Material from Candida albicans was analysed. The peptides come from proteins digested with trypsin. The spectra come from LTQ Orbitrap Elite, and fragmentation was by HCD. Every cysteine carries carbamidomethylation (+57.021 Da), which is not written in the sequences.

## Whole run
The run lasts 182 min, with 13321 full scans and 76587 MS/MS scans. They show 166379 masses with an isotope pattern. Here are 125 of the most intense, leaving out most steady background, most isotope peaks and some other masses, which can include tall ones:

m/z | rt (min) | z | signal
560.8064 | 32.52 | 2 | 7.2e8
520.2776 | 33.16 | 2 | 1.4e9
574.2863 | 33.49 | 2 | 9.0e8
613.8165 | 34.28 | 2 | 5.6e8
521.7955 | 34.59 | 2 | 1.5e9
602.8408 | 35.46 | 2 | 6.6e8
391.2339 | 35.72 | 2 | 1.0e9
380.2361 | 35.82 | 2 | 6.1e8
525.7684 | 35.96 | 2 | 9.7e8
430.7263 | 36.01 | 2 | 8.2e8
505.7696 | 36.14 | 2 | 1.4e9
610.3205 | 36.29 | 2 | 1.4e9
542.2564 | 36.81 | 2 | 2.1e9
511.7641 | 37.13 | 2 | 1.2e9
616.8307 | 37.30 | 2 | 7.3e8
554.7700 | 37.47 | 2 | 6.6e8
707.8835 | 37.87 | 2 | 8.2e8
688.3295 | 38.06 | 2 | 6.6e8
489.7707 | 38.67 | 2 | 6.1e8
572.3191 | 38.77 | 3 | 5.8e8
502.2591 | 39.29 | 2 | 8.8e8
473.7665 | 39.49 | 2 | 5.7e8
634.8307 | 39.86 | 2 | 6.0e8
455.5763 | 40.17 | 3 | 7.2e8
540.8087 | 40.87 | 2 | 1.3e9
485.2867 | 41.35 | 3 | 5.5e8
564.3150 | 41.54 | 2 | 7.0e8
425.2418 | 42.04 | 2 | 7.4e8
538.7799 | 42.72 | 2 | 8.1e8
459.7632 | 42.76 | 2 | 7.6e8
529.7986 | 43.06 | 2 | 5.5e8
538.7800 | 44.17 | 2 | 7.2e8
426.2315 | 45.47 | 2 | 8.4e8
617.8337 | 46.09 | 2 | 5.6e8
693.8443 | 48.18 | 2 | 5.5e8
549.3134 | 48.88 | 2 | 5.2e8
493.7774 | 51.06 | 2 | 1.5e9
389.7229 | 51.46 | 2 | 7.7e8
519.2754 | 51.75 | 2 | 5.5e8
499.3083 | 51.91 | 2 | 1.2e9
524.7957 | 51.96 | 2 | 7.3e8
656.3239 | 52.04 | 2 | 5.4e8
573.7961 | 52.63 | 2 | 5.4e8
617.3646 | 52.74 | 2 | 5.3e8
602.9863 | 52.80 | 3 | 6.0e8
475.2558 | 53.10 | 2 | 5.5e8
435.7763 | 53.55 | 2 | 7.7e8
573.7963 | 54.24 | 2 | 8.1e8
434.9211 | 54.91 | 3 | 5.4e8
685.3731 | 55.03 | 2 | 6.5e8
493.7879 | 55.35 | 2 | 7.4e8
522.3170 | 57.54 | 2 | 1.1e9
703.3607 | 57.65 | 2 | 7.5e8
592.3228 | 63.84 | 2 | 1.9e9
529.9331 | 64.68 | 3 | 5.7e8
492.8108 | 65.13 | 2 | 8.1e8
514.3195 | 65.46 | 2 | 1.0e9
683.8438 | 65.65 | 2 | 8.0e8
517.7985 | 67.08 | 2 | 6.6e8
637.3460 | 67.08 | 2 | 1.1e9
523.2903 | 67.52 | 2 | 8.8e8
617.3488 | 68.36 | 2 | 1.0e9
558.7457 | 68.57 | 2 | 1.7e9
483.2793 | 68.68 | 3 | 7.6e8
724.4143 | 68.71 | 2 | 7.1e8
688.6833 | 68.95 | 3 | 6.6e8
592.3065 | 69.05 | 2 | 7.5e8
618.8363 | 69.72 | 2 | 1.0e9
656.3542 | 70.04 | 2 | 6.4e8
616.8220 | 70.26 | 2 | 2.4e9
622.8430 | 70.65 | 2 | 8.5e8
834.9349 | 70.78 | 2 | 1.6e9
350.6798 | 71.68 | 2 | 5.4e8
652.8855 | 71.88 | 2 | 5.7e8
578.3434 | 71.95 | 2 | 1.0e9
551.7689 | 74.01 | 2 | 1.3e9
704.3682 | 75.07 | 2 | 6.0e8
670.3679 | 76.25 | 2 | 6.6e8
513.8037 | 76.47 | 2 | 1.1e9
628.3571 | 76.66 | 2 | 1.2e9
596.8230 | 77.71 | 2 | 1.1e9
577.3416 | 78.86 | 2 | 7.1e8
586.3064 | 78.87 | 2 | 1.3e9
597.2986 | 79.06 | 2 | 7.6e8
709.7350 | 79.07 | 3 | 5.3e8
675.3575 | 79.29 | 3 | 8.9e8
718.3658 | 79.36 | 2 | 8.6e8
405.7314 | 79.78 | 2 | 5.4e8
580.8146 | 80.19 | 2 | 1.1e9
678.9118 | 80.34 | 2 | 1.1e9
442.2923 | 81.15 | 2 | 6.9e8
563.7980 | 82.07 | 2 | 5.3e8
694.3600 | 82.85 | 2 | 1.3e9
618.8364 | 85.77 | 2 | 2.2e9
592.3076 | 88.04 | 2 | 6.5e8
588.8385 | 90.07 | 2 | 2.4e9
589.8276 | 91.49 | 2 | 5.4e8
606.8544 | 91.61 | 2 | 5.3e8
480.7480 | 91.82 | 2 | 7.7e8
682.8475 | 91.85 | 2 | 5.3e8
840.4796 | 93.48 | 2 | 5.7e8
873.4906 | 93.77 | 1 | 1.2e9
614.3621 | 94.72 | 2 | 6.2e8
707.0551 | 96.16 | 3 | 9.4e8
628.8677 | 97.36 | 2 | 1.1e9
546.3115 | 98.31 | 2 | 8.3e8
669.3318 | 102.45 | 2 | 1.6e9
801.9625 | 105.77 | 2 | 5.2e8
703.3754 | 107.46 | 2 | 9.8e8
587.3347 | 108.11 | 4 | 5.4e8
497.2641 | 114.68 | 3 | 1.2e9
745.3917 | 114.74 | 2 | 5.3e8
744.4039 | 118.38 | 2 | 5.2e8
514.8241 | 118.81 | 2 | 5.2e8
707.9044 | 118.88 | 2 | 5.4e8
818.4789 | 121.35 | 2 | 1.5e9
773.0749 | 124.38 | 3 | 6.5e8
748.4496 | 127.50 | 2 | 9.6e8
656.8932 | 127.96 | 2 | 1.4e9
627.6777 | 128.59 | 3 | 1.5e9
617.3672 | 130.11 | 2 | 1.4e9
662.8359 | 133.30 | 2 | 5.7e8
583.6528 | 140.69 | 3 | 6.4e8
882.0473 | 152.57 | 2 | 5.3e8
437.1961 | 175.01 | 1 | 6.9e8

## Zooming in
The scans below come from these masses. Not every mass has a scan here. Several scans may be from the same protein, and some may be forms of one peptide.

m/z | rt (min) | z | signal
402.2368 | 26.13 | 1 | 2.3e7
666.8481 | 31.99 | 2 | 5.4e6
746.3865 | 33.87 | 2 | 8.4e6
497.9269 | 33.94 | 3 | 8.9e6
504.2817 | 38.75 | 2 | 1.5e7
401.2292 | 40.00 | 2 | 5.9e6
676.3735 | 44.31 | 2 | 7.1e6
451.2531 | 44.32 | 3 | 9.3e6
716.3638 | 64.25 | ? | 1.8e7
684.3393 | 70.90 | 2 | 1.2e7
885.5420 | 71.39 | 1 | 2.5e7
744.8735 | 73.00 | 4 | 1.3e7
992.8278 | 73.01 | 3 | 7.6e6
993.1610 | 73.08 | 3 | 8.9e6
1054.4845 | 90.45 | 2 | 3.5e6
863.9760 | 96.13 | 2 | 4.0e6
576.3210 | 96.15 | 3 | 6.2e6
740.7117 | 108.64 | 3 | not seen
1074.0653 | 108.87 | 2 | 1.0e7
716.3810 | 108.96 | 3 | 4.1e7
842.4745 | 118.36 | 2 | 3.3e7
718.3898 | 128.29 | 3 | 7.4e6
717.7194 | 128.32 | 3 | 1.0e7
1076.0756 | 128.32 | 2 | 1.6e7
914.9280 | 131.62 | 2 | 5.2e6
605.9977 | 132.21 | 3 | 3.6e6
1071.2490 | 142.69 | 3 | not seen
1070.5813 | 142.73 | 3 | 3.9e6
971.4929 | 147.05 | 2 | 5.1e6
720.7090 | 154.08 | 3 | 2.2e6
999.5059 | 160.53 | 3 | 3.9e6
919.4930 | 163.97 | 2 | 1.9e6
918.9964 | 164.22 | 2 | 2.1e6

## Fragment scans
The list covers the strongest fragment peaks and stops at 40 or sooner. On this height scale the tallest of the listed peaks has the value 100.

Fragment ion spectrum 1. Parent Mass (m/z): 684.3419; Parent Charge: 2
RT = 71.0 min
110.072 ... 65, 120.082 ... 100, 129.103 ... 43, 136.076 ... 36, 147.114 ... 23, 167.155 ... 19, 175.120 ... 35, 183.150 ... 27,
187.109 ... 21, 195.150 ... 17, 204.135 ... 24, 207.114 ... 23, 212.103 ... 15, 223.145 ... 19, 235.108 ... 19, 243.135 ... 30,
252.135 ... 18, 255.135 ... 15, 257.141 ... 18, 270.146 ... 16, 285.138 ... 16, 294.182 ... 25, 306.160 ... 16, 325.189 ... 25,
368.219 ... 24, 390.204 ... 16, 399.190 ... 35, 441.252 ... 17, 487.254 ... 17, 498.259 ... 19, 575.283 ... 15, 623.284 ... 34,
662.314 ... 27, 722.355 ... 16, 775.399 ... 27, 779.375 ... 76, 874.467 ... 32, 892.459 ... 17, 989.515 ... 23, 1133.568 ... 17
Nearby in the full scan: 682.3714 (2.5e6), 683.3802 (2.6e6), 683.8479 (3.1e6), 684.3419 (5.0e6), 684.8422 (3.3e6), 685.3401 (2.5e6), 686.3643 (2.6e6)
Assigned peaks: 175.120 = y1 +R, 306.160 = y2 +M, 623.284 = y5 +STE, 722.355 = y6 +V, 779.375 = y7 +G, 892.459 = y8 +I, 989.515 = y9 +P, 1133.568 = y11 +SG, 235.108 = b2 +FS, 207.114 = a2, 325.189 = internal GPIG, 120.082 = immonium F
Leading candidate: FSSGPIGVSTEMR
Certainty: probable, 90%

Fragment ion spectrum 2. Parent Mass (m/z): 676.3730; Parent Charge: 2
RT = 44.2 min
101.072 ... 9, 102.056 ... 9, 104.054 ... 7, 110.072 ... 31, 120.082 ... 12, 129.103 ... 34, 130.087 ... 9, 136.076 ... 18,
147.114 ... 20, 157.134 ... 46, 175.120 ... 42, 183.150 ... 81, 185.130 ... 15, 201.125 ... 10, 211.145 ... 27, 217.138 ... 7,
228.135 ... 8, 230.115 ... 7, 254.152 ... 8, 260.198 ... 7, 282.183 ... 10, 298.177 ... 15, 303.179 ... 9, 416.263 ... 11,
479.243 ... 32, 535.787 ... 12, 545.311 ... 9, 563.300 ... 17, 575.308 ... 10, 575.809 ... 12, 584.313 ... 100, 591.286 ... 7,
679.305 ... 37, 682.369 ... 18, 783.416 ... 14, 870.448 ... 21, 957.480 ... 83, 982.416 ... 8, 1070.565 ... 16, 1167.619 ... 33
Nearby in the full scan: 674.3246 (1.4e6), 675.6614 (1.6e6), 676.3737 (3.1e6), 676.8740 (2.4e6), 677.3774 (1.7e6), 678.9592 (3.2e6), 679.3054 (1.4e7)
Assigned peaks: 175.120 = y1 +R, 303.179 = y2 +Q, 416.263 = y3 +I, 545.311 = y4 +E, 682.369 = y5 +H, 783.416 = y6 +T, 870.448 = y7 +S, 957.480 = y8 +S, 479.243 = y8^2, 1070.565 = y9 +I, 535.787 = y9^2, 1167.619 = y10 +P, 584.313 = y10^2, 185.130 = b2 +AL, 282.183 = b3 +P, 575.308 = y10-18^2, 157.134 = a2, 183.150 = internal LP-28, 201.125 = internal IS, 211.145 = internal LP, 298.177 = internal PIS, 101.072 = immonium Q, 102.056 = immonium E, 110.072 = immonium H, 575.809 = y10-18^2+i
Leading candidate: ALPISSTHEIQR
Certainty: confident, 99%

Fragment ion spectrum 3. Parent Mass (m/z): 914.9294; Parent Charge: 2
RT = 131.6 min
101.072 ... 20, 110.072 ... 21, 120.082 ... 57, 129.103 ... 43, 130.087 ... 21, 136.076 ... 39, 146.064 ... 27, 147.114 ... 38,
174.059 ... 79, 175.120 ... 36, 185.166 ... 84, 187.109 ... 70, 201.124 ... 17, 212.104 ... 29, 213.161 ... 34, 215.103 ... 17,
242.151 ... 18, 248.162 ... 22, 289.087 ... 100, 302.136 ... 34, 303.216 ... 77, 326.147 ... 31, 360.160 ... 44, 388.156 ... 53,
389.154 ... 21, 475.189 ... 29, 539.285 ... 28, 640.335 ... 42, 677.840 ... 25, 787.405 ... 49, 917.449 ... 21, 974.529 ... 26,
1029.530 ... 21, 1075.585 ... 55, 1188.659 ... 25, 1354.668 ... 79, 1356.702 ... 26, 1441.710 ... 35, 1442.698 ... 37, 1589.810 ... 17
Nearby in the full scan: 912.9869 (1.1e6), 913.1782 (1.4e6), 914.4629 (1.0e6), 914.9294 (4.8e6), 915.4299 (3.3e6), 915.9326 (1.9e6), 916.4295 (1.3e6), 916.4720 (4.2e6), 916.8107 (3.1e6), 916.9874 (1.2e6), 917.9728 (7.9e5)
Assigned peaks: 147.114 = y1 +K, 248.162 = y2 +T, 539.285 = y5 +GSF, 640.335 = y6 +T, 787.405 = y7 +F, 1029.530 = y9 +LE, 1354.668 = y12 +PNN, 677.840 = y12^2, 1441.710 = y13 +S, 174.059 = b1 +[Acetyl]-M, 289.087 = b2 +D, 388.156 = b3 +V, 475.189 = b4 +S, 129.103 = y1-18, 130.087 = y1-17, 146.064 = a1, 360.160 = a3, 187.109 = internal VS, 212.104 = internal PN, 215.103 = internal DV, 302.136 = internal DVS, 326.147 = internal PNN, 120.082 = immonium F
Leading candidate: [Acetyl]-MDVSPNNLEFTGSFTK
Certainty: confident, 99%

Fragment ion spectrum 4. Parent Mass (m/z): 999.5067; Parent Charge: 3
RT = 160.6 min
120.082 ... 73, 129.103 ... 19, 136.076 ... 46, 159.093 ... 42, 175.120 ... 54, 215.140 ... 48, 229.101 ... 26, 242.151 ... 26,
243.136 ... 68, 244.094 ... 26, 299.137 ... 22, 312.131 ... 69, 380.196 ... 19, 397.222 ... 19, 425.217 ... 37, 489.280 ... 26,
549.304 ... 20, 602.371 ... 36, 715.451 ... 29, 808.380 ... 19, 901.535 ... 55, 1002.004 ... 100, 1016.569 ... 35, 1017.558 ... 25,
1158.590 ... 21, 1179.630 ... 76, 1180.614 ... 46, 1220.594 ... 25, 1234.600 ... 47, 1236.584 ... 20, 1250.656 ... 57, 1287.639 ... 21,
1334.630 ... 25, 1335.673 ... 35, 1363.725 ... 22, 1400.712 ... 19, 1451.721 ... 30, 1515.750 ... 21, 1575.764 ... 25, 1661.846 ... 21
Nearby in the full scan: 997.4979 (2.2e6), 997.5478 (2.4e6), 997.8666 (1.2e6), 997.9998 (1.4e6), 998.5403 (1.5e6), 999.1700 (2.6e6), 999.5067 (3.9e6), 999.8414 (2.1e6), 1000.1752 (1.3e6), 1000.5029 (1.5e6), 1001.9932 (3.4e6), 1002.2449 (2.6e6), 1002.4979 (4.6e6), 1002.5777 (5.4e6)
Assigned peaks: 175.120 = y1 +R, 489.280 = y4 +NSL, 602.371 = y5 +L, 715.451 = y6 +L, 901.535 = y7 +W, 1016.569 = y8 +D, 1179.630 = y9 +Y, 1250.656 = y10 +A, 1363.725 = y11 +L, 1661.846 = y14 +PSN, 243.136 = b2 +LE, 1220.594 = b10, 1334.630 = b11 +N, 808.380 = b14-17^2, 215.140 = a2, 242.151 = internal LQ, 299.137 = internal NPS, 136.076 = immonium Y, 159.093 = immonium W
Leading candidate: LELQQQEDHVNPSNLAYDWLLNSLR at M+1
Certainty: probable, 95%

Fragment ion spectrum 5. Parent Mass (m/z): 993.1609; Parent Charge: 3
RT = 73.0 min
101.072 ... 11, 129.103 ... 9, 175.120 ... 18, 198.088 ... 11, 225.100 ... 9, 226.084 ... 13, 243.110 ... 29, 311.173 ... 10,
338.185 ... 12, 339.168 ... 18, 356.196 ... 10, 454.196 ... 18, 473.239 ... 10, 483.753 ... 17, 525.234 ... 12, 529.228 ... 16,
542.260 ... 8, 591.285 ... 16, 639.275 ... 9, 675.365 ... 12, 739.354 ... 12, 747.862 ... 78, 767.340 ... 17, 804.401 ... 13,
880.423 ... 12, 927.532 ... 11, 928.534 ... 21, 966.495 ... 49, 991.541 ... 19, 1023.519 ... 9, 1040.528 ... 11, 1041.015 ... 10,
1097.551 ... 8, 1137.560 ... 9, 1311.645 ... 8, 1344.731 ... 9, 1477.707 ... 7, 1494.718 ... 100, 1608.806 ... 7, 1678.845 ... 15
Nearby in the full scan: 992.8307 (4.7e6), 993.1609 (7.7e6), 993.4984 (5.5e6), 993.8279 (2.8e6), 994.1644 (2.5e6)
Assigned peaks: 175.120 = y1 +R, 338.185 = y2 +Y, 675.365 = y5 +SHI, 966.495 = y8 +PGH, 483.753 = y8^2, 1494.718 = y13, 747.862 = y13^2, 804.401 = y14^2 +I, 1678.845 = y15 +A, 1041.015 = y19^2, 1097.551 = y20^2 +I, 1311.645 = y24^2, 243.110 = b2 +QN, 356.196 = b3 +L, 542.260 = b5 +DA, 739.354 = y13-17^2, 225.100 = b2-18, 226.084 = b2-17, 339.168 = b3-17, 454.196 = b4-17, 525.234 = b5-17, 639.275 = b6-17, 767.340 = b7-17, 880.423 = b8-17, 101.072 = a1, 529.228 = internal PSSQE
Leading candidate: QNLDANQISN[Deamidated]TVAIPSSQEPGHSHIYR
Certainty: likely, 75%
Also possible: QNLDANQISNTVAIPSSQEPGHSHIYR at M+1 (unlikely, 10%)
A deamidated peptide is hard to tell from a heavier isotope of the unmodified one.

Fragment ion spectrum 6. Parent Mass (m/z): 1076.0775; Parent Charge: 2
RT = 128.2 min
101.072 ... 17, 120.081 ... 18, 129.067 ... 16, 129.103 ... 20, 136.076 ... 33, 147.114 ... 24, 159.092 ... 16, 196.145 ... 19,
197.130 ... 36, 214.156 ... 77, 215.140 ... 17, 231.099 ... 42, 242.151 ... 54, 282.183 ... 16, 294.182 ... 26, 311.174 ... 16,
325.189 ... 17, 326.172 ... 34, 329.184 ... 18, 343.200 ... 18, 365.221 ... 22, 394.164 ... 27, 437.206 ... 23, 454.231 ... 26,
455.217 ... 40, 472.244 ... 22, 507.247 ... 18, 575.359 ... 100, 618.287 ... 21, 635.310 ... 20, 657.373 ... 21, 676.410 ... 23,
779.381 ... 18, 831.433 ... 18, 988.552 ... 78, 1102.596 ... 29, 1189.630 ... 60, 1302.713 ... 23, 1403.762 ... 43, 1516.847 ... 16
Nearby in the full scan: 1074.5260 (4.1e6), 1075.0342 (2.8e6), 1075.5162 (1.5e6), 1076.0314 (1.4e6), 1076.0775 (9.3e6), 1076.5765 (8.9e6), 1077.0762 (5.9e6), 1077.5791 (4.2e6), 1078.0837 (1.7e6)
Assigned peaks: 147.114 = y1 +K, 294.182 = y2 +F, 365.221 = y3 +A, 575.359 = y5 +PL, 676.410 = y6 +T, 988.552 = y9 +PTN, 1102.596 = y10 +N, 1189.630 = y11 +S, 1302.713 = y12 +L, 1403.762 = y13 +T, 1516.847 = y14 +L, 242.151 = b2 +QI, 343.200 = b3 +T, 472.244 = b4 +E, 635.310 = b5 +Y, 129.103 = y1-18, 325.189 = b3-18, 326.172 = b3-17, 454.231 = b4-18, 455.217 = b4-17, 618.287 = b5-17, 831.433 = b7-18, 101.072 = a1, 214.156 = a2, 197.130 = internal IT-18, 215.140 = internal IT, 231.099 = internal TE, 282.183 = internal PLA, 394.164 = internal TEY, 507.247 = internal ITEY, 120.081 = immonium F, 136.076 = immonium Y
Leading candidate: QITEYLTLSNPTNTPLAFK
Certainty: confident, 99%

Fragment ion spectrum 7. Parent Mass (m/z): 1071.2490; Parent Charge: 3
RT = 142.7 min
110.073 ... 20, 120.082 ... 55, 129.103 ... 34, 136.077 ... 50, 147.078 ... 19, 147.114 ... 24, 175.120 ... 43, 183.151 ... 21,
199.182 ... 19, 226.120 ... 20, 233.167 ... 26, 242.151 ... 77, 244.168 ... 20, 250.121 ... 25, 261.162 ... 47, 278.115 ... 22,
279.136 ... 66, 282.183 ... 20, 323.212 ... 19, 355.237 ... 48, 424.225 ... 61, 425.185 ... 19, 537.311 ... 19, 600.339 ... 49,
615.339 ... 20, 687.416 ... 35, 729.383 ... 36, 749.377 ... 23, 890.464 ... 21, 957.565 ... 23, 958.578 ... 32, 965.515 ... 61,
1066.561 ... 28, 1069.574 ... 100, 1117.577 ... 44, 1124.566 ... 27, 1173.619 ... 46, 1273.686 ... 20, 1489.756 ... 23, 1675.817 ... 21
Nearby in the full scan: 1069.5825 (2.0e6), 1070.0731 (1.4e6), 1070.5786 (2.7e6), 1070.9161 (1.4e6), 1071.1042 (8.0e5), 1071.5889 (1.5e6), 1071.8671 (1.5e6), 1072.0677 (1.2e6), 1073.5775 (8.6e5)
Assigned peaks: 147.114 = y1 +K, 244.168 = y2 +P, 890.464 = y10, 1124.566 = y12 +SF, 1117.577 = y22^2, 129.103 = y1-18, 958.578 = b10-18, 120.082 = immonium F
Leading candidate: LGSLNPLAPIPPKPDDVFTISFTSGTTGAAPK at M+2
Certainty: possible, 60%

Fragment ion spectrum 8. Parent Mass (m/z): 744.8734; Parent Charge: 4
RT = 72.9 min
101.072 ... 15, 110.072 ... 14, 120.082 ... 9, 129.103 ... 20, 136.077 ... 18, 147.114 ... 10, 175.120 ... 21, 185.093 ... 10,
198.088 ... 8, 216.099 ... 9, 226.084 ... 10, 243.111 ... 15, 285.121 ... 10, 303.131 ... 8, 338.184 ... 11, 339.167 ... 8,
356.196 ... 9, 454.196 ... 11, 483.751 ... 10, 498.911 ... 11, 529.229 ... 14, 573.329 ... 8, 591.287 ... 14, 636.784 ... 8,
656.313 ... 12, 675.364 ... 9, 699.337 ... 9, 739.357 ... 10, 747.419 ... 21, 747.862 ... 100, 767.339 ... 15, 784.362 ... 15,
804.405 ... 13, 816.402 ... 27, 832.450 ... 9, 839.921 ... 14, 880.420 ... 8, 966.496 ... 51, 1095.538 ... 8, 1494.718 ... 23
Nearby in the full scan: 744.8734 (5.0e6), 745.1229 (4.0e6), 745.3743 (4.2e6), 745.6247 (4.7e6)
Assigned peaks: 175.120 = y1 +R, 338.184 = y2 +Y, 675.364 = y5 +SHI, 966.496 = y8 +PGH, 483.751 = y8^2, 1095.538 = y9 +E, 699.337 = y12^2 +SSQ, 1494.718 = y13 +P, 747.862 = y13^2, 498.911 = y13^3, 804.405 = y14^2 +I, 839.921 = y15^2 +A, 243.111 = b2 +QN, 356.196 = b3 +L, 784.362 = b7, 226.084 = b2-17, 339.167 = b3-17, 454.196 = b4-17, 767.339 = b7-17, 101.072 = a1, 185.093 = internal PS, 198.088 = internal NT-18, 216.099 = internal NT, 285.121 = internal SNT-18, 303.131 = internal SNT, 529.229 = internal PSSQE, 110.072 = immonium H, 136.077 = immonium Y
Leading candidate: QNLDANQISNTVAIPSSQEPGHSHIYR
Certainty: probable, 90%

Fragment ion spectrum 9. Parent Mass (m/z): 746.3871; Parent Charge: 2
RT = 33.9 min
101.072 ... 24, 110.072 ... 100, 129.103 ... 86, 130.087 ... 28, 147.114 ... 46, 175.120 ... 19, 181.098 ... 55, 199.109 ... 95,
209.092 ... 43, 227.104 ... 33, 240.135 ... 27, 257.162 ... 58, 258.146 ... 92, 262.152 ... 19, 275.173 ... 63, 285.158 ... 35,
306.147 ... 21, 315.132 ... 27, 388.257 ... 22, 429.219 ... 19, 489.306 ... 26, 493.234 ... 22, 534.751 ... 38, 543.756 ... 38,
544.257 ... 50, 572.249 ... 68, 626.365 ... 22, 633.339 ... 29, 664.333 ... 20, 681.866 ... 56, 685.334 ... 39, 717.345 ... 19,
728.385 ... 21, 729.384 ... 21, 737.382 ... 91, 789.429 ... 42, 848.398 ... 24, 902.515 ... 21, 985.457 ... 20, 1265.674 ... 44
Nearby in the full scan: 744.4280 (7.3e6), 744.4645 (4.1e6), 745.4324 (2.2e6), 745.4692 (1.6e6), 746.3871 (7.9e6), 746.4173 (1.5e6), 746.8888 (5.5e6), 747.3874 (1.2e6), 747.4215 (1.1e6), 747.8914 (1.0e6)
Assigned peaks: 147.114 = y1 +K, 275.173 = y2 +Q, 388.257 = y3 +I, 489.306 = y4 +T, 626.365 = y5 +H, 789.429 = y6 +Y, 902.515 = y7 +I, 1265.674 = y10 +PEH, 633.339 = y10^2, 681.866 = y11^2 +P, 227.104 = b2 +EP, 129.103 = y1-18, 130.087 = y1-17, 257.162 = y2-18, 258.146 = y2-17, 209.092 = b2-18, 306.147 = b3-18, 572.249 = b5-18, 685.334 = b6-18, 848.398 = b7-18, 985.457 = b8-18, 493.234 = b8-18^2, 543.756 = b9-18^2, 664.333 = b11-18^2, 199.109 = a2, 737.382 = precursor-18^2, 101.072 = immonium Q, 110.072 = immonium H, 544.257 = b9-18^2+i
Leading candidate: EPPEHIYHTIQK
Certainty: confident, 99%

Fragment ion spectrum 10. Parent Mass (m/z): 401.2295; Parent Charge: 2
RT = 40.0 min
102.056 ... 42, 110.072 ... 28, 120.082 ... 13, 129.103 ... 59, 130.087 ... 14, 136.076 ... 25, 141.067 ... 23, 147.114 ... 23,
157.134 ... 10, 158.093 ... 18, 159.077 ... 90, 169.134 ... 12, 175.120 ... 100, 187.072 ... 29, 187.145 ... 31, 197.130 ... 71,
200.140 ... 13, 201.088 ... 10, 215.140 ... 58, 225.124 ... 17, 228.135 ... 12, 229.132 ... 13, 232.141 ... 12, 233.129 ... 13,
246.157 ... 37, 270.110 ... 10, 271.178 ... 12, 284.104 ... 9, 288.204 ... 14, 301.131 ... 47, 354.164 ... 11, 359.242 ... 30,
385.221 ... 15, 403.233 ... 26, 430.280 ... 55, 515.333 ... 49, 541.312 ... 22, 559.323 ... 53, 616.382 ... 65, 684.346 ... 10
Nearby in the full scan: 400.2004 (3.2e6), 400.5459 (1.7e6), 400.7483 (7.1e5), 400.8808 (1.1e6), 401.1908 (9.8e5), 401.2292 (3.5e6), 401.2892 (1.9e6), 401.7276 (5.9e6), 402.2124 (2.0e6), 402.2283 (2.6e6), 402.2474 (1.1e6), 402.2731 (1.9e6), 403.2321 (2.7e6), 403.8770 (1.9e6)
Assigned peaks: 175.120 = y1 +R, 246.157 = y2 +A, 359.242 = y3 +L, 430.280 = y4 +A, 559.323 = y5 +E, 158.093 = y1-17, 229.132 = y2-17, 541.312 = y5-18, 225.124 = b2-18, 354.164 = b3-18, 102.056 = a1, 215.140 = a2
Leading candidate: ELEALAR
Certainty: confident, 99%

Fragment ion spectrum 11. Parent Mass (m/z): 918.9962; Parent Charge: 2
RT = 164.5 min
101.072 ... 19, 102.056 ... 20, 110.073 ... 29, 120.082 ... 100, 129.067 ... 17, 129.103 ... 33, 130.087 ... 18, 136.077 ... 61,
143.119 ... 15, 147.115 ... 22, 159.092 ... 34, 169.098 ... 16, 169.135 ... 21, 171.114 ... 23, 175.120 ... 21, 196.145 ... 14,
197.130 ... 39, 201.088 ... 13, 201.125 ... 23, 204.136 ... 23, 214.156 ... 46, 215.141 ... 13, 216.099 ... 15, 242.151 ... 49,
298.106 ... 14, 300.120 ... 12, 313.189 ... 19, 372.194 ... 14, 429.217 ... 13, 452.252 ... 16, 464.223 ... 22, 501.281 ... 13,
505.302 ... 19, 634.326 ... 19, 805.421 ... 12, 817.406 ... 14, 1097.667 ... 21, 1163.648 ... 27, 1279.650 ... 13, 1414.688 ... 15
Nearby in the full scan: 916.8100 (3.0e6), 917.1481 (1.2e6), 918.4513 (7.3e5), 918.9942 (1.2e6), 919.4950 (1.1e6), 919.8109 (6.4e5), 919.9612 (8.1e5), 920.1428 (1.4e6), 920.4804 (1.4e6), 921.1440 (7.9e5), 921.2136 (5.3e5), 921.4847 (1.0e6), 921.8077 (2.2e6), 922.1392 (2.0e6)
Assigned peaks: 147.115 = y1 +K, 204.136 = y2 +G, 505.302 = y5 +SIT, 1163.648 = y11, 242.151 = b2 +QI, 129.103 = y1-18, 130.087 = y1-17, 372.194 = b3-17, 429.217 = b4-17, 101.072 = a1, 214.156 = a2, 143.119 = internal GI-28, 169.098 = internal PA, 171.114 = internal GI, 197.130 = internal IT-18, 201.125 = internal SI, 215.141 = internal IT, 120.082 = immonium F, 136.077 = immonium Y
Leading candidate: QIFGIDPADYLVSITGK
Certainty: probable, 90%

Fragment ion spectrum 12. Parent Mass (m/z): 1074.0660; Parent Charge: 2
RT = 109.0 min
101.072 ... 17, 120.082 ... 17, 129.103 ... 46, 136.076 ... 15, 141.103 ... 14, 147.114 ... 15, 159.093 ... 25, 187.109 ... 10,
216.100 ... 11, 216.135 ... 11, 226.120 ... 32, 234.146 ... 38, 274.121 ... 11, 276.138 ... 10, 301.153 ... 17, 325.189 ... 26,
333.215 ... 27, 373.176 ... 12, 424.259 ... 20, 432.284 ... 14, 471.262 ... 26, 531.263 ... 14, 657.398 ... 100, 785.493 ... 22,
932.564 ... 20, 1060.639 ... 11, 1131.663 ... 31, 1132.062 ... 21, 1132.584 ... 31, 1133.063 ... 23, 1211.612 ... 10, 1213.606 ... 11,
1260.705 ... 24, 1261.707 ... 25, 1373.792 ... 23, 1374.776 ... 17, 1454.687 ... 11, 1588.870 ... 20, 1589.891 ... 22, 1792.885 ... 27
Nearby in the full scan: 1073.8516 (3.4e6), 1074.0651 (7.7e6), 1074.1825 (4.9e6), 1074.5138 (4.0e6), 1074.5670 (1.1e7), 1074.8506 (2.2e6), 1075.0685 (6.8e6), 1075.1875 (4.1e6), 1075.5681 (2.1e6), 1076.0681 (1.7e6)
Assigned peaks: 147.114 = y1 +K, 234.146 = y2 +S, 333.215 = y3 +V, 432.284 = y4 +V, 657.398 = y6 +PQ, 785.493 = y7 +K, 932.564 = y8 +F, 1131.663 = y10 +AQ, 1260.705 = y11 +E, 1373.792 = y12 +L, 1588.870 = y14 +SQ, 373.176 = b4, 216.135 = y2-18, 129.103 = a2, 187.109 = internal VS, 216.100 = internal SQ, 226.120 = internal PQ, 274.121 = internal SW, 276.138 = internal QF, 325.189 = internal PQV, 424.259 = internal PQVV, 101.072 = immonium Q, 120.082 = immonium F, 159.093 = immonium W, 1261.707 = y11+i
Leading candidate: VGESWSQLEAQFKPQVVSK
Certainty: confident, 99%

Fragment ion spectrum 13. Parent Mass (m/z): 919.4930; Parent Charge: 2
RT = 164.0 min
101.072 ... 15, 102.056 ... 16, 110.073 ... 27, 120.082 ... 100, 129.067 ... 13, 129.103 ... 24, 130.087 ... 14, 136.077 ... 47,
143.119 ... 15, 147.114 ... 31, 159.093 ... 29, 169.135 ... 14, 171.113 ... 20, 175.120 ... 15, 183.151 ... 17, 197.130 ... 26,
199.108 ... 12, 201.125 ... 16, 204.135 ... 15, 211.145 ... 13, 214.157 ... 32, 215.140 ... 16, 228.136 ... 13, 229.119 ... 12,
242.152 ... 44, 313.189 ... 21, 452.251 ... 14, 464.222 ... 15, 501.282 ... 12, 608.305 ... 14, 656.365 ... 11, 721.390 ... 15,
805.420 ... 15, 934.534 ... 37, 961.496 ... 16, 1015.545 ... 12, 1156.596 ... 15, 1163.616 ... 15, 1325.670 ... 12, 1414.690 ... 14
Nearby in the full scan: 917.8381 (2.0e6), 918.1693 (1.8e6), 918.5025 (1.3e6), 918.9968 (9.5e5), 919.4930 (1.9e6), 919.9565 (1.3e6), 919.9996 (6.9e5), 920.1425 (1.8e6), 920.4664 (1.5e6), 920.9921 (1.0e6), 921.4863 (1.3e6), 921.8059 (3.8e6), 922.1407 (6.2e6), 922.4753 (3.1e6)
Assigned peaks: 147.114 = y1 +K, 204.135 = y2 +G, 1163.616 = y11, 242.152 = b2 +QI, 129.103 = y1-18, 130.087 = y1-17, 101.072 = a1, 214.157 = a2, 120.082 = immonium F, 136.077 = immonium Y
Leading candidate: QIFGIDPADYLVSITGK at M+1
Certainty: unlikely, 30%
Also possible: VPFNISFKSIEEKDGK (unlikely, 20%)
More than one sequence is compatible with the scan.

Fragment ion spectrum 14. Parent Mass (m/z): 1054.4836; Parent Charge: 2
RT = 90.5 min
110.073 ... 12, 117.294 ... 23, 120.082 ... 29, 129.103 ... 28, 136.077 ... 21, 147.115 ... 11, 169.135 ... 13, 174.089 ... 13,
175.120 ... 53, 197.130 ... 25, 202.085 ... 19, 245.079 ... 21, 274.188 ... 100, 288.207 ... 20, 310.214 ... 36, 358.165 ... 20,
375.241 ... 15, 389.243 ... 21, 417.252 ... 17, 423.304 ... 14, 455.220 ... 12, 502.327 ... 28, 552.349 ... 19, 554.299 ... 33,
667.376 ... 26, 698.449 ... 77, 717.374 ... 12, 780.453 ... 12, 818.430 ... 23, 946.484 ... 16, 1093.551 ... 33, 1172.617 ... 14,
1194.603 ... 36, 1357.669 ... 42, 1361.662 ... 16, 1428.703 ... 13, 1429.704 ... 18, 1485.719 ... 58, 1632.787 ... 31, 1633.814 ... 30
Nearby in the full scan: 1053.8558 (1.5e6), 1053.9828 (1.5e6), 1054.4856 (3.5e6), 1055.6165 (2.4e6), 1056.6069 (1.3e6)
Assigned peaks: 175.120 = y1 +R, 288.207 = y2 +I, 417.252 = y3 +E, 554.299 = y4 +H, 717.374 = y5 +Y, 818.430 = y6 +T, 946.484 = y7 +Q, 1093.551 = y8 +F, 1194.603 = y9 +T, 1357.669 = y10 +Y, 1428.703 = y11 +A, 1485.719 = y12 +G, 1632.787 = y13 +F, 202.085 = b2 +NS, 174.089 = a2, 110.073 = immonium H, 120.082 = immonium F, 136.077 = immonium Y, 1429.704 = y11+i
Leading candidate: NSDGTFGAYTFQTYHEIR at M+1
Certainty: confident, 99%

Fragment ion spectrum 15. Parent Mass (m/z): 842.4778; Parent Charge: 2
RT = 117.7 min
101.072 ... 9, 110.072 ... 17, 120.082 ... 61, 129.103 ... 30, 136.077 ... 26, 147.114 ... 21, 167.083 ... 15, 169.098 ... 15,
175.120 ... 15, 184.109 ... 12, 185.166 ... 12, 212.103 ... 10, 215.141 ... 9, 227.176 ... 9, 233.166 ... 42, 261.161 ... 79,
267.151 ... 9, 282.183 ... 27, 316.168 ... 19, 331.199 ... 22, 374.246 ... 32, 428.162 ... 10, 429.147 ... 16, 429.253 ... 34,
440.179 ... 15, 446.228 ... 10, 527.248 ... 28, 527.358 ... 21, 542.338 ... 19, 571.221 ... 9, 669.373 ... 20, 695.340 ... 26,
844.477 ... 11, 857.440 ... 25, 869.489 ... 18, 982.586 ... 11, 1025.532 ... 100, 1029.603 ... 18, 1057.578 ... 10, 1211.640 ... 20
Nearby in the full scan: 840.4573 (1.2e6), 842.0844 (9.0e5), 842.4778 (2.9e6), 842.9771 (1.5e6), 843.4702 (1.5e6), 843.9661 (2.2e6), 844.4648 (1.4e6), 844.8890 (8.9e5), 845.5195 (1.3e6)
Assigned peaks: 147.114 = y1 +K, 331.199 = y3 +PS, 446.228 = y4 +D, 857.440 = y8, 1025.532 = y10 +PA, 1211.640 = y12 +SV, 261.161 = b2 +FL, 374.246 = b3 +L, 129.103 = y1-18, 542.338 = b5-18, 233.166 = a2, 169.098 = internal PA, 184.109 = internal PN-28, 212.103 = internal PN, 227.176 = internal LL, 527.248 = internal PNSID, 120.082 = immonium F
Leading candidate: FLLVSVPAPNSIDPSK
Certainty: confident, 99%

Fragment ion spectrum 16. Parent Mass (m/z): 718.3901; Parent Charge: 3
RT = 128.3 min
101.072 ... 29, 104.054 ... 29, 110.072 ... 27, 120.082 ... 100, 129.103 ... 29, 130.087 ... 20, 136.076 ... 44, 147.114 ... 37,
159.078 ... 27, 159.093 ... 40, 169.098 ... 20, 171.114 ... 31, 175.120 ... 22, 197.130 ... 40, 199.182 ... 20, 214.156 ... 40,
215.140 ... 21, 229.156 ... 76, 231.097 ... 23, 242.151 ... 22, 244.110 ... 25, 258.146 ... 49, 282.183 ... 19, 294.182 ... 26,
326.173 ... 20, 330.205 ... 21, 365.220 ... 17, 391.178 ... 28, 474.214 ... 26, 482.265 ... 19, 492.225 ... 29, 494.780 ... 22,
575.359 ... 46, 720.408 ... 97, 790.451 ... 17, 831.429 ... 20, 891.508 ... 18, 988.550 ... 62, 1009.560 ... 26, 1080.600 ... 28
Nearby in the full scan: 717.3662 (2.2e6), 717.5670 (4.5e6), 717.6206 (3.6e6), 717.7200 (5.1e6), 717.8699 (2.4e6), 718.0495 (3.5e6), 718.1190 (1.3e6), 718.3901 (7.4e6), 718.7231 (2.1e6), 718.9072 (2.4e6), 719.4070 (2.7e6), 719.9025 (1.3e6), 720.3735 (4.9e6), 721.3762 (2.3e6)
Assigned peaks: 147.114 = y1 +K, 294.182 = y2 +F, 365.220 = y3 +A, 575.359 = y5 +PL, 790.451 = y7 +NT, 988.550 = y9 +PT, 494.780 = y9^2, 242.151 = b2 +QI, 129.103 = y1-18, 130.087 = y1-17, 326.173 = b3-17, 831.429 = b7-18, 101.072 = a1, 214.156 = a2, 197.130 = internal IT-18, 215.140 = internal IT, 231.097 = internal TE, 282.183 = internal PLA, 120.082 = immonium F, 136.076 = immonium Y
Leading candidate: QITEYLTLSNPTNTPLAFK at M+2
Certainty: probable, 90%

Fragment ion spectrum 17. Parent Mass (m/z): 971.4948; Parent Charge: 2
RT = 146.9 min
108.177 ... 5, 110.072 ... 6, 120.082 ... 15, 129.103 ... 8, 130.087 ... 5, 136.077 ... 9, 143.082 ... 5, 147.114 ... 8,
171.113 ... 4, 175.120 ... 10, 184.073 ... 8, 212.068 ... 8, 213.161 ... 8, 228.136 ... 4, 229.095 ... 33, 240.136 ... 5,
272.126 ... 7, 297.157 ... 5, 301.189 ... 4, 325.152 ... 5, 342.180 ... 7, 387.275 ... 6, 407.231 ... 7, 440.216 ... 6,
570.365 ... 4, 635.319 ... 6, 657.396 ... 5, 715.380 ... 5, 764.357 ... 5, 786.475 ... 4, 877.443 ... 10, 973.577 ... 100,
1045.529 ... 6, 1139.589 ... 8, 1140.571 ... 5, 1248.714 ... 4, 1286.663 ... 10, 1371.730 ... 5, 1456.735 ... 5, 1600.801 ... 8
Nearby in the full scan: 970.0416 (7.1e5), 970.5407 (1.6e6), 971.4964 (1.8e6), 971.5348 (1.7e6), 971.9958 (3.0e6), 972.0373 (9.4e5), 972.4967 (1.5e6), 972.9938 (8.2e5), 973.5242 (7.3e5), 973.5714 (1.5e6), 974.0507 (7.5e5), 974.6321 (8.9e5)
Assigned peaks: 147.114 = y1 +K, 407.231 = y3 +PY, 635.319 = y5 +NN, 764.357 = y6 +E, 877.443 = y7 +L, 1139.589 = y9 +YV, 1286.663 = y10 +F, 1456.735 = y12 +GI, 1600.801 = y14 +GS, 229.095 = b2 +NN, 342.180 = b3 +L, 129.103 = y1-18, 130.087 = y1-17, 212.068 = b2-17, 325.152 = b3-17, 120.082 = immonium F, 136.077 = immonium Y
Leading candidate: NNLGSGIFYVLENNPYK
Certainty: confident, 99%

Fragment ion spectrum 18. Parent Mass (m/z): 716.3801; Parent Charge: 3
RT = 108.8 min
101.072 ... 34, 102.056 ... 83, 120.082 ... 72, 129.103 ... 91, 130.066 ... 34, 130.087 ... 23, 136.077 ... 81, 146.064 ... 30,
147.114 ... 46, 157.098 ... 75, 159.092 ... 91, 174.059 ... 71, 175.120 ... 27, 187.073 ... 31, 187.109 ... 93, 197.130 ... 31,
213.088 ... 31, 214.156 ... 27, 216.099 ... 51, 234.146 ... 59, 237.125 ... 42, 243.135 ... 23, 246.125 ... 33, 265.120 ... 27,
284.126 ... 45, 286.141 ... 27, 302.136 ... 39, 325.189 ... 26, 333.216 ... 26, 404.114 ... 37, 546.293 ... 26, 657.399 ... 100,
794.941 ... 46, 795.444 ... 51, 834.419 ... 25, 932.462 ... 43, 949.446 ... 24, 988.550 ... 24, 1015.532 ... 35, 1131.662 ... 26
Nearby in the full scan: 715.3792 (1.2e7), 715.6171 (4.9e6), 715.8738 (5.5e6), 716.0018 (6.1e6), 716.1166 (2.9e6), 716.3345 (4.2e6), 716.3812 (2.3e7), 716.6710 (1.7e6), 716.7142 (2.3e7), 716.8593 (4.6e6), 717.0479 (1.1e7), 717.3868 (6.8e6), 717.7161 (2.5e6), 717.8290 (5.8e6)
Same neutral mass as scan 12, in a different charge state and at about the same time. Shared peaks include scan 12's y1, y2, y3, y6 and y10.
Assigned peaks: 147.114 = y1 +K, 234.146 = y2 +S, 333.216 = y3 +V, 657.399 = y6 +PQV, 1131.662 = y10, 794.941 = y14^2, 157.098 = b2 +VG, 286.141 = b3 +E, 130.087 = y1-17, 1015.532 = y18-18^2, 129.103 = a2, 325.189 = internal PQV, 101.072 = immonium Q, 102.056 = immonium E, 120.082 = immonium F, 159.092 = immonium W, 795.444 = y14^2+i
Leading candidate: VGESWSQLEAQFKPQVVSK
Certainty: probable, 90%

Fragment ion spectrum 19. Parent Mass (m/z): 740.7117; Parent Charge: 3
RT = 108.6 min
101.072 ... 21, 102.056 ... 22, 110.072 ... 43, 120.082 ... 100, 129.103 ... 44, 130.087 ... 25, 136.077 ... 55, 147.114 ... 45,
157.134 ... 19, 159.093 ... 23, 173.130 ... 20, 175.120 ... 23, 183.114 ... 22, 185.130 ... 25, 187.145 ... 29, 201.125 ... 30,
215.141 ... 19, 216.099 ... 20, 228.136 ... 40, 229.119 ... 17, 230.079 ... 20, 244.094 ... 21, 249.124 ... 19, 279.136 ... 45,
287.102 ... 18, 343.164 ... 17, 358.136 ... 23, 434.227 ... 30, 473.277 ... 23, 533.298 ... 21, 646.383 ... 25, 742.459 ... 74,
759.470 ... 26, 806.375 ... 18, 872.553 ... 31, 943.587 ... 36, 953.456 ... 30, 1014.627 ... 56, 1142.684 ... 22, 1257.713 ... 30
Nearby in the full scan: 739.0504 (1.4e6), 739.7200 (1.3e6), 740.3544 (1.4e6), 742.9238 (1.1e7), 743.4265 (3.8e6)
Assigned peaks: 147.114 = y1 +K, 806.375 = y7, 215.141 = b2 +LT, 953.456 = b9, 129.103 = y1-18, 130.087 = y1-17, 187.145 = a2, 101.072 = immonium Q, 102.056 = immonium E, 110.072 = immonium H, 120.082 = immonium F
Leading candidate: LTSLAHENSISLFDMGQVEK at M+1
Certainty: possible, 50%

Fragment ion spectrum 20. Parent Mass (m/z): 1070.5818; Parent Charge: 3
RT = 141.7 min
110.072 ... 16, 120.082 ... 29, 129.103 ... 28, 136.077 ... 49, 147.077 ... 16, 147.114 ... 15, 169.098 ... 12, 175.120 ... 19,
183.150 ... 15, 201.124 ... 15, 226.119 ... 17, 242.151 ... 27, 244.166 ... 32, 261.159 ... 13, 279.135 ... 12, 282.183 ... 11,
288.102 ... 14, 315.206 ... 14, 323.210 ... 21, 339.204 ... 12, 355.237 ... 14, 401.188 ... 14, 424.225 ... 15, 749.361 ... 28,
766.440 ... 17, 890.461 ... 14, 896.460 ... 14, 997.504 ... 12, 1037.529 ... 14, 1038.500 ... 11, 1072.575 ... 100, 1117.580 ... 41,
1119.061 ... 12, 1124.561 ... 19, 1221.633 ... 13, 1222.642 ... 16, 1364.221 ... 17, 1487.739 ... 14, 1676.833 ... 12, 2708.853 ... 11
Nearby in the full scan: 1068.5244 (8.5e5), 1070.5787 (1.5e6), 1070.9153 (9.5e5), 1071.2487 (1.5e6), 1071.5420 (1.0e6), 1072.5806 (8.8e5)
Assigned peaks: 147.114 = y1 +K, 244.166 = y2 +P, 315.206 = y3 +A, 890.461 = y10, 1037.529 = y11 +F, 1124.561 = y12 +S, 1117.580 = y22^2, 1222.642 = y24^2 +PI, 129.103 = y1-18, 282.183 = internal PLA, 323.210 = internal PPK, 120.082 = immonium F
Leading candidate: LGSLNPLAPIPPKPDDVFTISFTSGTTGAAPK
Certainty: probable, 90%

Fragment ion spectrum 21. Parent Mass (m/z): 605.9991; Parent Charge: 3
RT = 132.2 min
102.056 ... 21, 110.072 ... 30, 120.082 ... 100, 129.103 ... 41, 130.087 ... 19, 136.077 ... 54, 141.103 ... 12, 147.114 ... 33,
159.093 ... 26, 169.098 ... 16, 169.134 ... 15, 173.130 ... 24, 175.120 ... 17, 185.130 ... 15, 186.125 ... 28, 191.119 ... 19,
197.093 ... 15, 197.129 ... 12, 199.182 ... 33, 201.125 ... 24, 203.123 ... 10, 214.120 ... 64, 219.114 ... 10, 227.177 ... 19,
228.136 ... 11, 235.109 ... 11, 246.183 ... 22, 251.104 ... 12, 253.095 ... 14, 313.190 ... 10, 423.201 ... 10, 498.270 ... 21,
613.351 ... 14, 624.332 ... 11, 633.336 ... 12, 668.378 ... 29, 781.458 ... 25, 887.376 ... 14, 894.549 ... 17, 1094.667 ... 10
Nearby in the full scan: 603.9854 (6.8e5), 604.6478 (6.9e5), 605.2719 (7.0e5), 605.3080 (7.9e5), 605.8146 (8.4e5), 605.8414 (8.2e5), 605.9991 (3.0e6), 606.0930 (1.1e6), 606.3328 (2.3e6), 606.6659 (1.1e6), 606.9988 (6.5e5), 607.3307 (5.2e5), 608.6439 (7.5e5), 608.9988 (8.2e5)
Assigned peaks: 147.114 = y1 +K, 246.183 = y2 +V, 498.270 = y4 +HD, 668.378 = y6 +GI, 781.458 = y7 +L, 894.549 = y8 +L, 1094.667 = y10 +SL, 214.120 = b2 +VN, 313.190 = b3 +V, 129.103 = y1-18, 130.087 = y1-17, 197.093 = b2-17, 186.125 = a2, 173.130 = internal SL-28, 199.182 = internal LL-28, 201.125 = internal SL, 227.177 = internal LL, 251.104 = internal YS, 253.095 = internal HD, 423.201 = internal GIHD, 110.072 = immonium H, 136.077 = immonium Y
Leading candidate: VNVMDYSLLLGIHDVK
Certainty: confident, 99%

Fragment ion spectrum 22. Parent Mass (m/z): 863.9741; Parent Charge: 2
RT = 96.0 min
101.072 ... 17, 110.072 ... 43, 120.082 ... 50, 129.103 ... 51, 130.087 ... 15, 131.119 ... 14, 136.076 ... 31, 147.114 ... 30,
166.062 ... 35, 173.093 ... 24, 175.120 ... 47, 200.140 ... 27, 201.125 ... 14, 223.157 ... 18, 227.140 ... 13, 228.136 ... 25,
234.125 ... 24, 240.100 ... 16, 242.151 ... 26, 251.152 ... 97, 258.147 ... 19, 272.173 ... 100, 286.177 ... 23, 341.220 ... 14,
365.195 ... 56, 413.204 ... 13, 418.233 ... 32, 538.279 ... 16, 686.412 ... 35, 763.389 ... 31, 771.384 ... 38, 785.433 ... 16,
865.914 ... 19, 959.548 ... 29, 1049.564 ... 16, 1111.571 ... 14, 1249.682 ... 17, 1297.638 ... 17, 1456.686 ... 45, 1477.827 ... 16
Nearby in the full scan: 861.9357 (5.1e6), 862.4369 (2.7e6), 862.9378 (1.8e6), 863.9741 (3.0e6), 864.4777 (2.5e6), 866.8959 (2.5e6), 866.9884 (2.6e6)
Assigned peaks: 147.114 = y1 +K, 686.412 = y6, 1049.564 = y9 +SFE, 1249.682 = y11 +TV, 251.152 = b2 +LH, 365.195 = b3 +N, 129.103 = y1-18, 130.087 = y1-17, 258.147 = y2-18, 223.157 = a2, 110.072 = immonium H, 120.082 = immonium F
Leading candidate: LHNITVSFEPLTVEK
Certainty: probable, 90%

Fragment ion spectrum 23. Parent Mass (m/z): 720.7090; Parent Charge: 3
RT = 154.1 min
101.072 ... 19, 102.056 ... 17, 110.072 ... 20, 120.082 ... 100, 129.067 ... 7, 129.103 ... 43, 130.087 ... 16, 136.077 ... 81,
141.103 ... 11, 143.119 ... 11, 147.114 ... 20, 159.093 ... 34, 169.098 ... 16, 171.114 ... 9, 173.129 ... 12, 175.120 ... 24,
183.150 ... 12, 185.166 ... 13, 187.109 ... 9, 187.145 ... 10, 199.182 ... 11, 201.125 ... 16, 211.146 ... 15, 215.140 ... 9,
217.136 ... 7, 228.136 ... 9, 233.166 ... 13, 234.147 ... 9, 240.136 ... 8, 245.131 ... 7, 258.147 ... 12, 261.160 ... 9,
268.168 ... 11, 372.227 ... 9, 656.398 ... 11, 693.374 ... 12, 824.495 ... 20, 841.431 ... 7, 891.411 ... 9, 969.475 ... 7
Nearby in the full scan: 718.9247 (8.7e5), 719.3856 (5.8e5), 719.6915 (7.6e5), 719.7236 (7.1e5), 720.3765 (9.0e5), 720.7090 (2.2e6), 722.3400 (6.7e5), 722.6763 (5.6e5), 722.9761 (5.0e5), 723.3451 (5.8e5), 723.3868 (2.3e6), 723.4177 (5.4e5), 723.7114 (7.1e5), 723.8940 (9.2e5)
Assigned peaks: -
Leading candidate: not identified

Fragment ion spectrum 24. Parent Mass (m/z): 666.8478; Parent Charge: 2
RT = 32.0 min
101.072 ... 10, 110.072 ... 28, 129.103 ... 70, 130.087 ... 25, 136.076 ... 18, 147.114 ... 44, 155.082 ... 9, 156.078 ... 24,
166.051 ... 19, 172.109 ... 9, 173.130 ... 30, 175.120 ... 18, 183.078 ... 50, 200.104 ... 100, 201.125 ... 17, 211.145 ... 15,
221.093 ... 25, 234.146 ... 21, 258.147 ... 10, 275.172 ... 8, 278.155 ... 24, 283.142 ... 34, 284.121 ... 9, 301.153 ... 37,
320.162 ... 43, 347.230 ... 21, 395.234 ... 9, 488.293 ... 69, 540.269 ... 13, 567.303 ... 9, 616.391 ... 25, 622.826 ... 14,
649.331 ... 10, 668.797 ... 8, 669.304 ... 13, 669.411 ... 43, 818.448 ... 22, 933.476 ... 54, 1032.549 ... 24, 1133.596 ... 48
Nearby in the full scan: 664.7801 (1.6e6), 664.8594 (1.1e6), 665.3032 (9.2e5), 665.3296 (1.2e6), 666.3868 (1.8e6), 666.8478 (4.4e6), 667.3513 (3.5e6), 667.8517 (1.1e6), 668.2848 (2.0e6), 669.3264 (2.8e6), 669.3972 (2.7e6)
Assigned peaks: 147.114 = y1 +K, 278.155 = y2 +M, 488.293 = y4 +PL, 616.391 = y5 +K, 818.448 = y7 +SD, 933.476 = y8 +D, 1032.549 = y9 +V, 1133.596 = y10 +T, 567.303 = y10^2, 200.104 = b2 +AQ, 301.153 = b3 +T, 129.103 = y1-18, 130.087 = y1-17, 183.078 = b2-17, 283.142 = b3-18, 172.109 = a2, 173.130 = internal TV-28, 201.125 = internal TV, 211.145 = internal PL, 101.072 = immonium Q
Leading candidate: AQTVDSDKPLMK
Certainty: confident, 99%

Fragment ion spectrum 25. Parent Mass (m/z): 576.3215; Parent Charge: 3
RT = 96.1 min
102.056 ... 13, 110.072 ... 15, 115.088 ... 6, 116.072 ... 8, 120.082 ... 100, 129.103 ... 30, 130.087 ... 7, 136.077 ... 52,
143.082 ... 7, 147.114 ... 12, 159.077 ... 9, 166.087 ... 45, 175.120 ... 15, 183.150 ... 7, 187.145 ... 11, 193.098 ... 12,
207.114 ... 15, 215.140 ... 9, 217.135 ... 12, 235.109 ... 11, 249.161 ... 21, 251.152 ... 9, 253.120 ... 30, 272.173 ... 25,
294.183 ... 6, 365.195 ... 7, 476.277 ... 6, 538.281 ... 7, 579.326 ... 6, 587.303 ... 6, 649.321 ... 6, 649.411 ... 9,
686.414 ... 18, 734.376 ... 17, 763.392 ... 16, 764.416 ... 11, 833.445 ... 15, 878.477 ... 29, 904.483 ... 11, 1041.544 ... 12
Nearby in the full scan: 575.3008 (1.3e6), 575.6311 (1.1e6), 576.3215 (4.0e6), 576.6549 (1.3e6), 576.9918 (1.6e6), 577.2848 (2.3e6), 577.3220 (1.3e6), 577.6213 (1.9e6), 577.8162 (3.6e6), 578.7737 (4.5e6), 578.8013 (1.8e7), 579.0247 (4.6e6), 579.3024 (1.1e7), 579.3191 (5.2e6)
Same neutral mass as scan 22, at another charge and at about the same time. Recurring here: that scan's b2, b3, y1 and y6.
Assigned peaks: 147.114 = y1 +K, 476.277 = y4 +TVE, 686.414 = y6 +PL, 251.152 = b2 +LH, 365.195 = b3 +N, 579.326 = b5 +IT, 1041.544 = b9, 129.103 = y1-18, 130.087 = y1-17, 102.056 = immonium E, 110.072 = immonium H, 120.082 = immonium F
Leading candidate: LHNITVSFEPLTVEK
Certainty: probable, 90%

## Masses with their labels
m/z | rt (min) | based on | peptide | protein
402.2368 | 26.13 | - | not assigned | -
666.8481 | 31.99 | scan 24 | AQTVDSDKPLMK | FAA2-1
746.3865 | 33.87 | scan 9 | EPPEHIYHTIQK | FAA2-1
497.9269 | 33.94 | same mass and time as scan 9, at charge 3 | EPPEHIYHTIQK | FAA2-1
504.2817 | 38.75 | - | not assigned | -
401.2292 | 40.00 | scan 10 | ELEALAR | Phosphatidylinositol-binding protein (A0A1D8PQC2)
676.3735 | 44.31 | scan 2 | ALPISSTHEIQR | Altered inheritance of mitochondria protein 24, mitochondrial (A0A8H6C3Y1)
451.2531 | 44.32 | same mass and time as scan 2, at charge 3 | ALPISSTHEIQR | Altered inheritance of mitochondria protein 24, mitochondrial (A0A8H6C3Y1)
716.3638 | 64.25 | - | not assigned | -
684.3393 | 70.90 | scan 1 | FSSGPIGVSTEMR | FAA2-1
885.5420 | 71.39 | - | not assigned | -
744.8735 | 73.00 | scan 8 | QNLDANQISNTVAIPSSQEPGHSHIYR | FAA2-1
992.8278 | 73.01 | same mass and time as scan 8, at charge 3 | QNLDANQISNTVAIPSSQEPGHSHIYR | FAA2-1
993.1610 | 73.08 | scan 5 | QNLDANQISN[Deamidated]TVAIPSSQEPGHSHIYR (uncertain) | FAA2-1
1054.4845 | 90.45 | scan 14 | NSDGTFGAYTFQTYHEIR at M+1 | FAA2-1
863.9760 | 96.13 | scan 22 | LHNITVSFEPLTVEK | FAA2-1
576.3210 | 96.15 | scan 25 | LHNITVSFEPLTVEK | FAA2-1
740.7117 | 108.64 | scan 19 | LTSLAHENSISLFDMGQVEK at M+1 (only a guess) | FAA2-1, if the peptide is right
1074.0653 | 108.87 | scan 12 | VGESWSQLEAQFKPQVVSK | Phosphatidylinositol-binding protein (A0A1D8PQC2)
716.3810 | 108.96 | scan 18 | VGESWSQLEAQFKPQVVSK | Phosphatidylinositol-binding protein (A0A1D8PQC2)
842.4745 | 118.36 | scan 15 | FLLVSVPAPNSIDPSK | Phosphatidylinositol-binding protein (A0A1D8PQC2)
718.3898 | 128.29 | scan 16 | QITEYLTLSNPTNTPLAFK at M+2 | Phosphatidylinositol-binding protein (A0A1D8PQC2)
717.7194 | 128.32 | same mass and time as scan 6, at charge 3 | QITEYLTLSNPTNTPLAFK | Phosphatidylinositol-binding protein (A0A1D8PQC2)
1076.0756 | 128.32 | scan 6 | QITEYLTLSNPTNTPLAFK | Phosphatidylinositol-binding protein (A0A1D8PQC2)
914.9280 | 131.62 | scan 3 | [Acetyl]-MDVSPNNLEFTGSFTK | Phosphatidylinositol-binding protein (A0A1D8PQC2)
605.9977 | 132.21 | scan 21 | VNVMDYSLLLGIHDVK | Altered inheritance of mitochondria protein 24, mitochondrial (A0A8H6C3Y1)
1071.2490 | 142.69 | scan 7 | LGSLNPLAPIPPKPDDVFTISFTSGTTGAAPK at M+2 (uncertain) | FAA2-1, if the peptide is right
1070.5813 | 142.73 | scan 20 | LGSLNPLAPIPPKPDDVFTISFTSGTTGAAPK | FAA2-1
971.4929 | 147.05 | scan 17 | NNLGSGIFYVLENNPYK | FAA2-1
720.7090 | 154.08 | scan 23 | not assigned | -
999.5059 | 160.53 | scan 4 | LELQQQEDHVNPSNLAYDWLLNSLR at M+1 | FAA2-1
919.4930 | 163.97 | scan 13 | QIFGIDPADYLVSITGK at M+1 (only a guess) | Altered inheritance of mitochondria protein 24, mitochondrial (A0A8H6C3Y1), if the peptide is right
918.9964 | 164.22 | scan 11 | QIFGIDPADYLVSITGK | Altered inheritance of mitochondria protein 24, mitochondrial (A0A8H6C3Y1)

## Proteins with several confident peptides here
- Scans 1, 4, 5, 8, 9, 14, 17, 20, 22, 24 and 25: 9 peptides of Faa2-1p (FAA2-1, A0A1D8PHL1). These scans cover residues 7-45, 87-104, 108-124, 254-285, 377-388, 399-423, 482-494 and 666-680 of its 717 residues. Scans 7 and 19 may belong here too.
- Scans 2, 11 and 21: 3 peptides of Altered inheritance of mitochondria protein 24, mitochondrial (FOB64_000645, A0A8H6C3Y1). These scans cover residues 288-299, 400-416 and 575-590 of its 998 residues. Scan 13 may belong here too.
- Scans 3, 6, 10, 12, 15, 16 and 18: 5 peptides of Phosphatidylinositol-binding protein (CAALFM_C604100WA, A0A1D8PQC2). These scans cover residues 1-35, 82-116 and 307-313 of its 369 residues.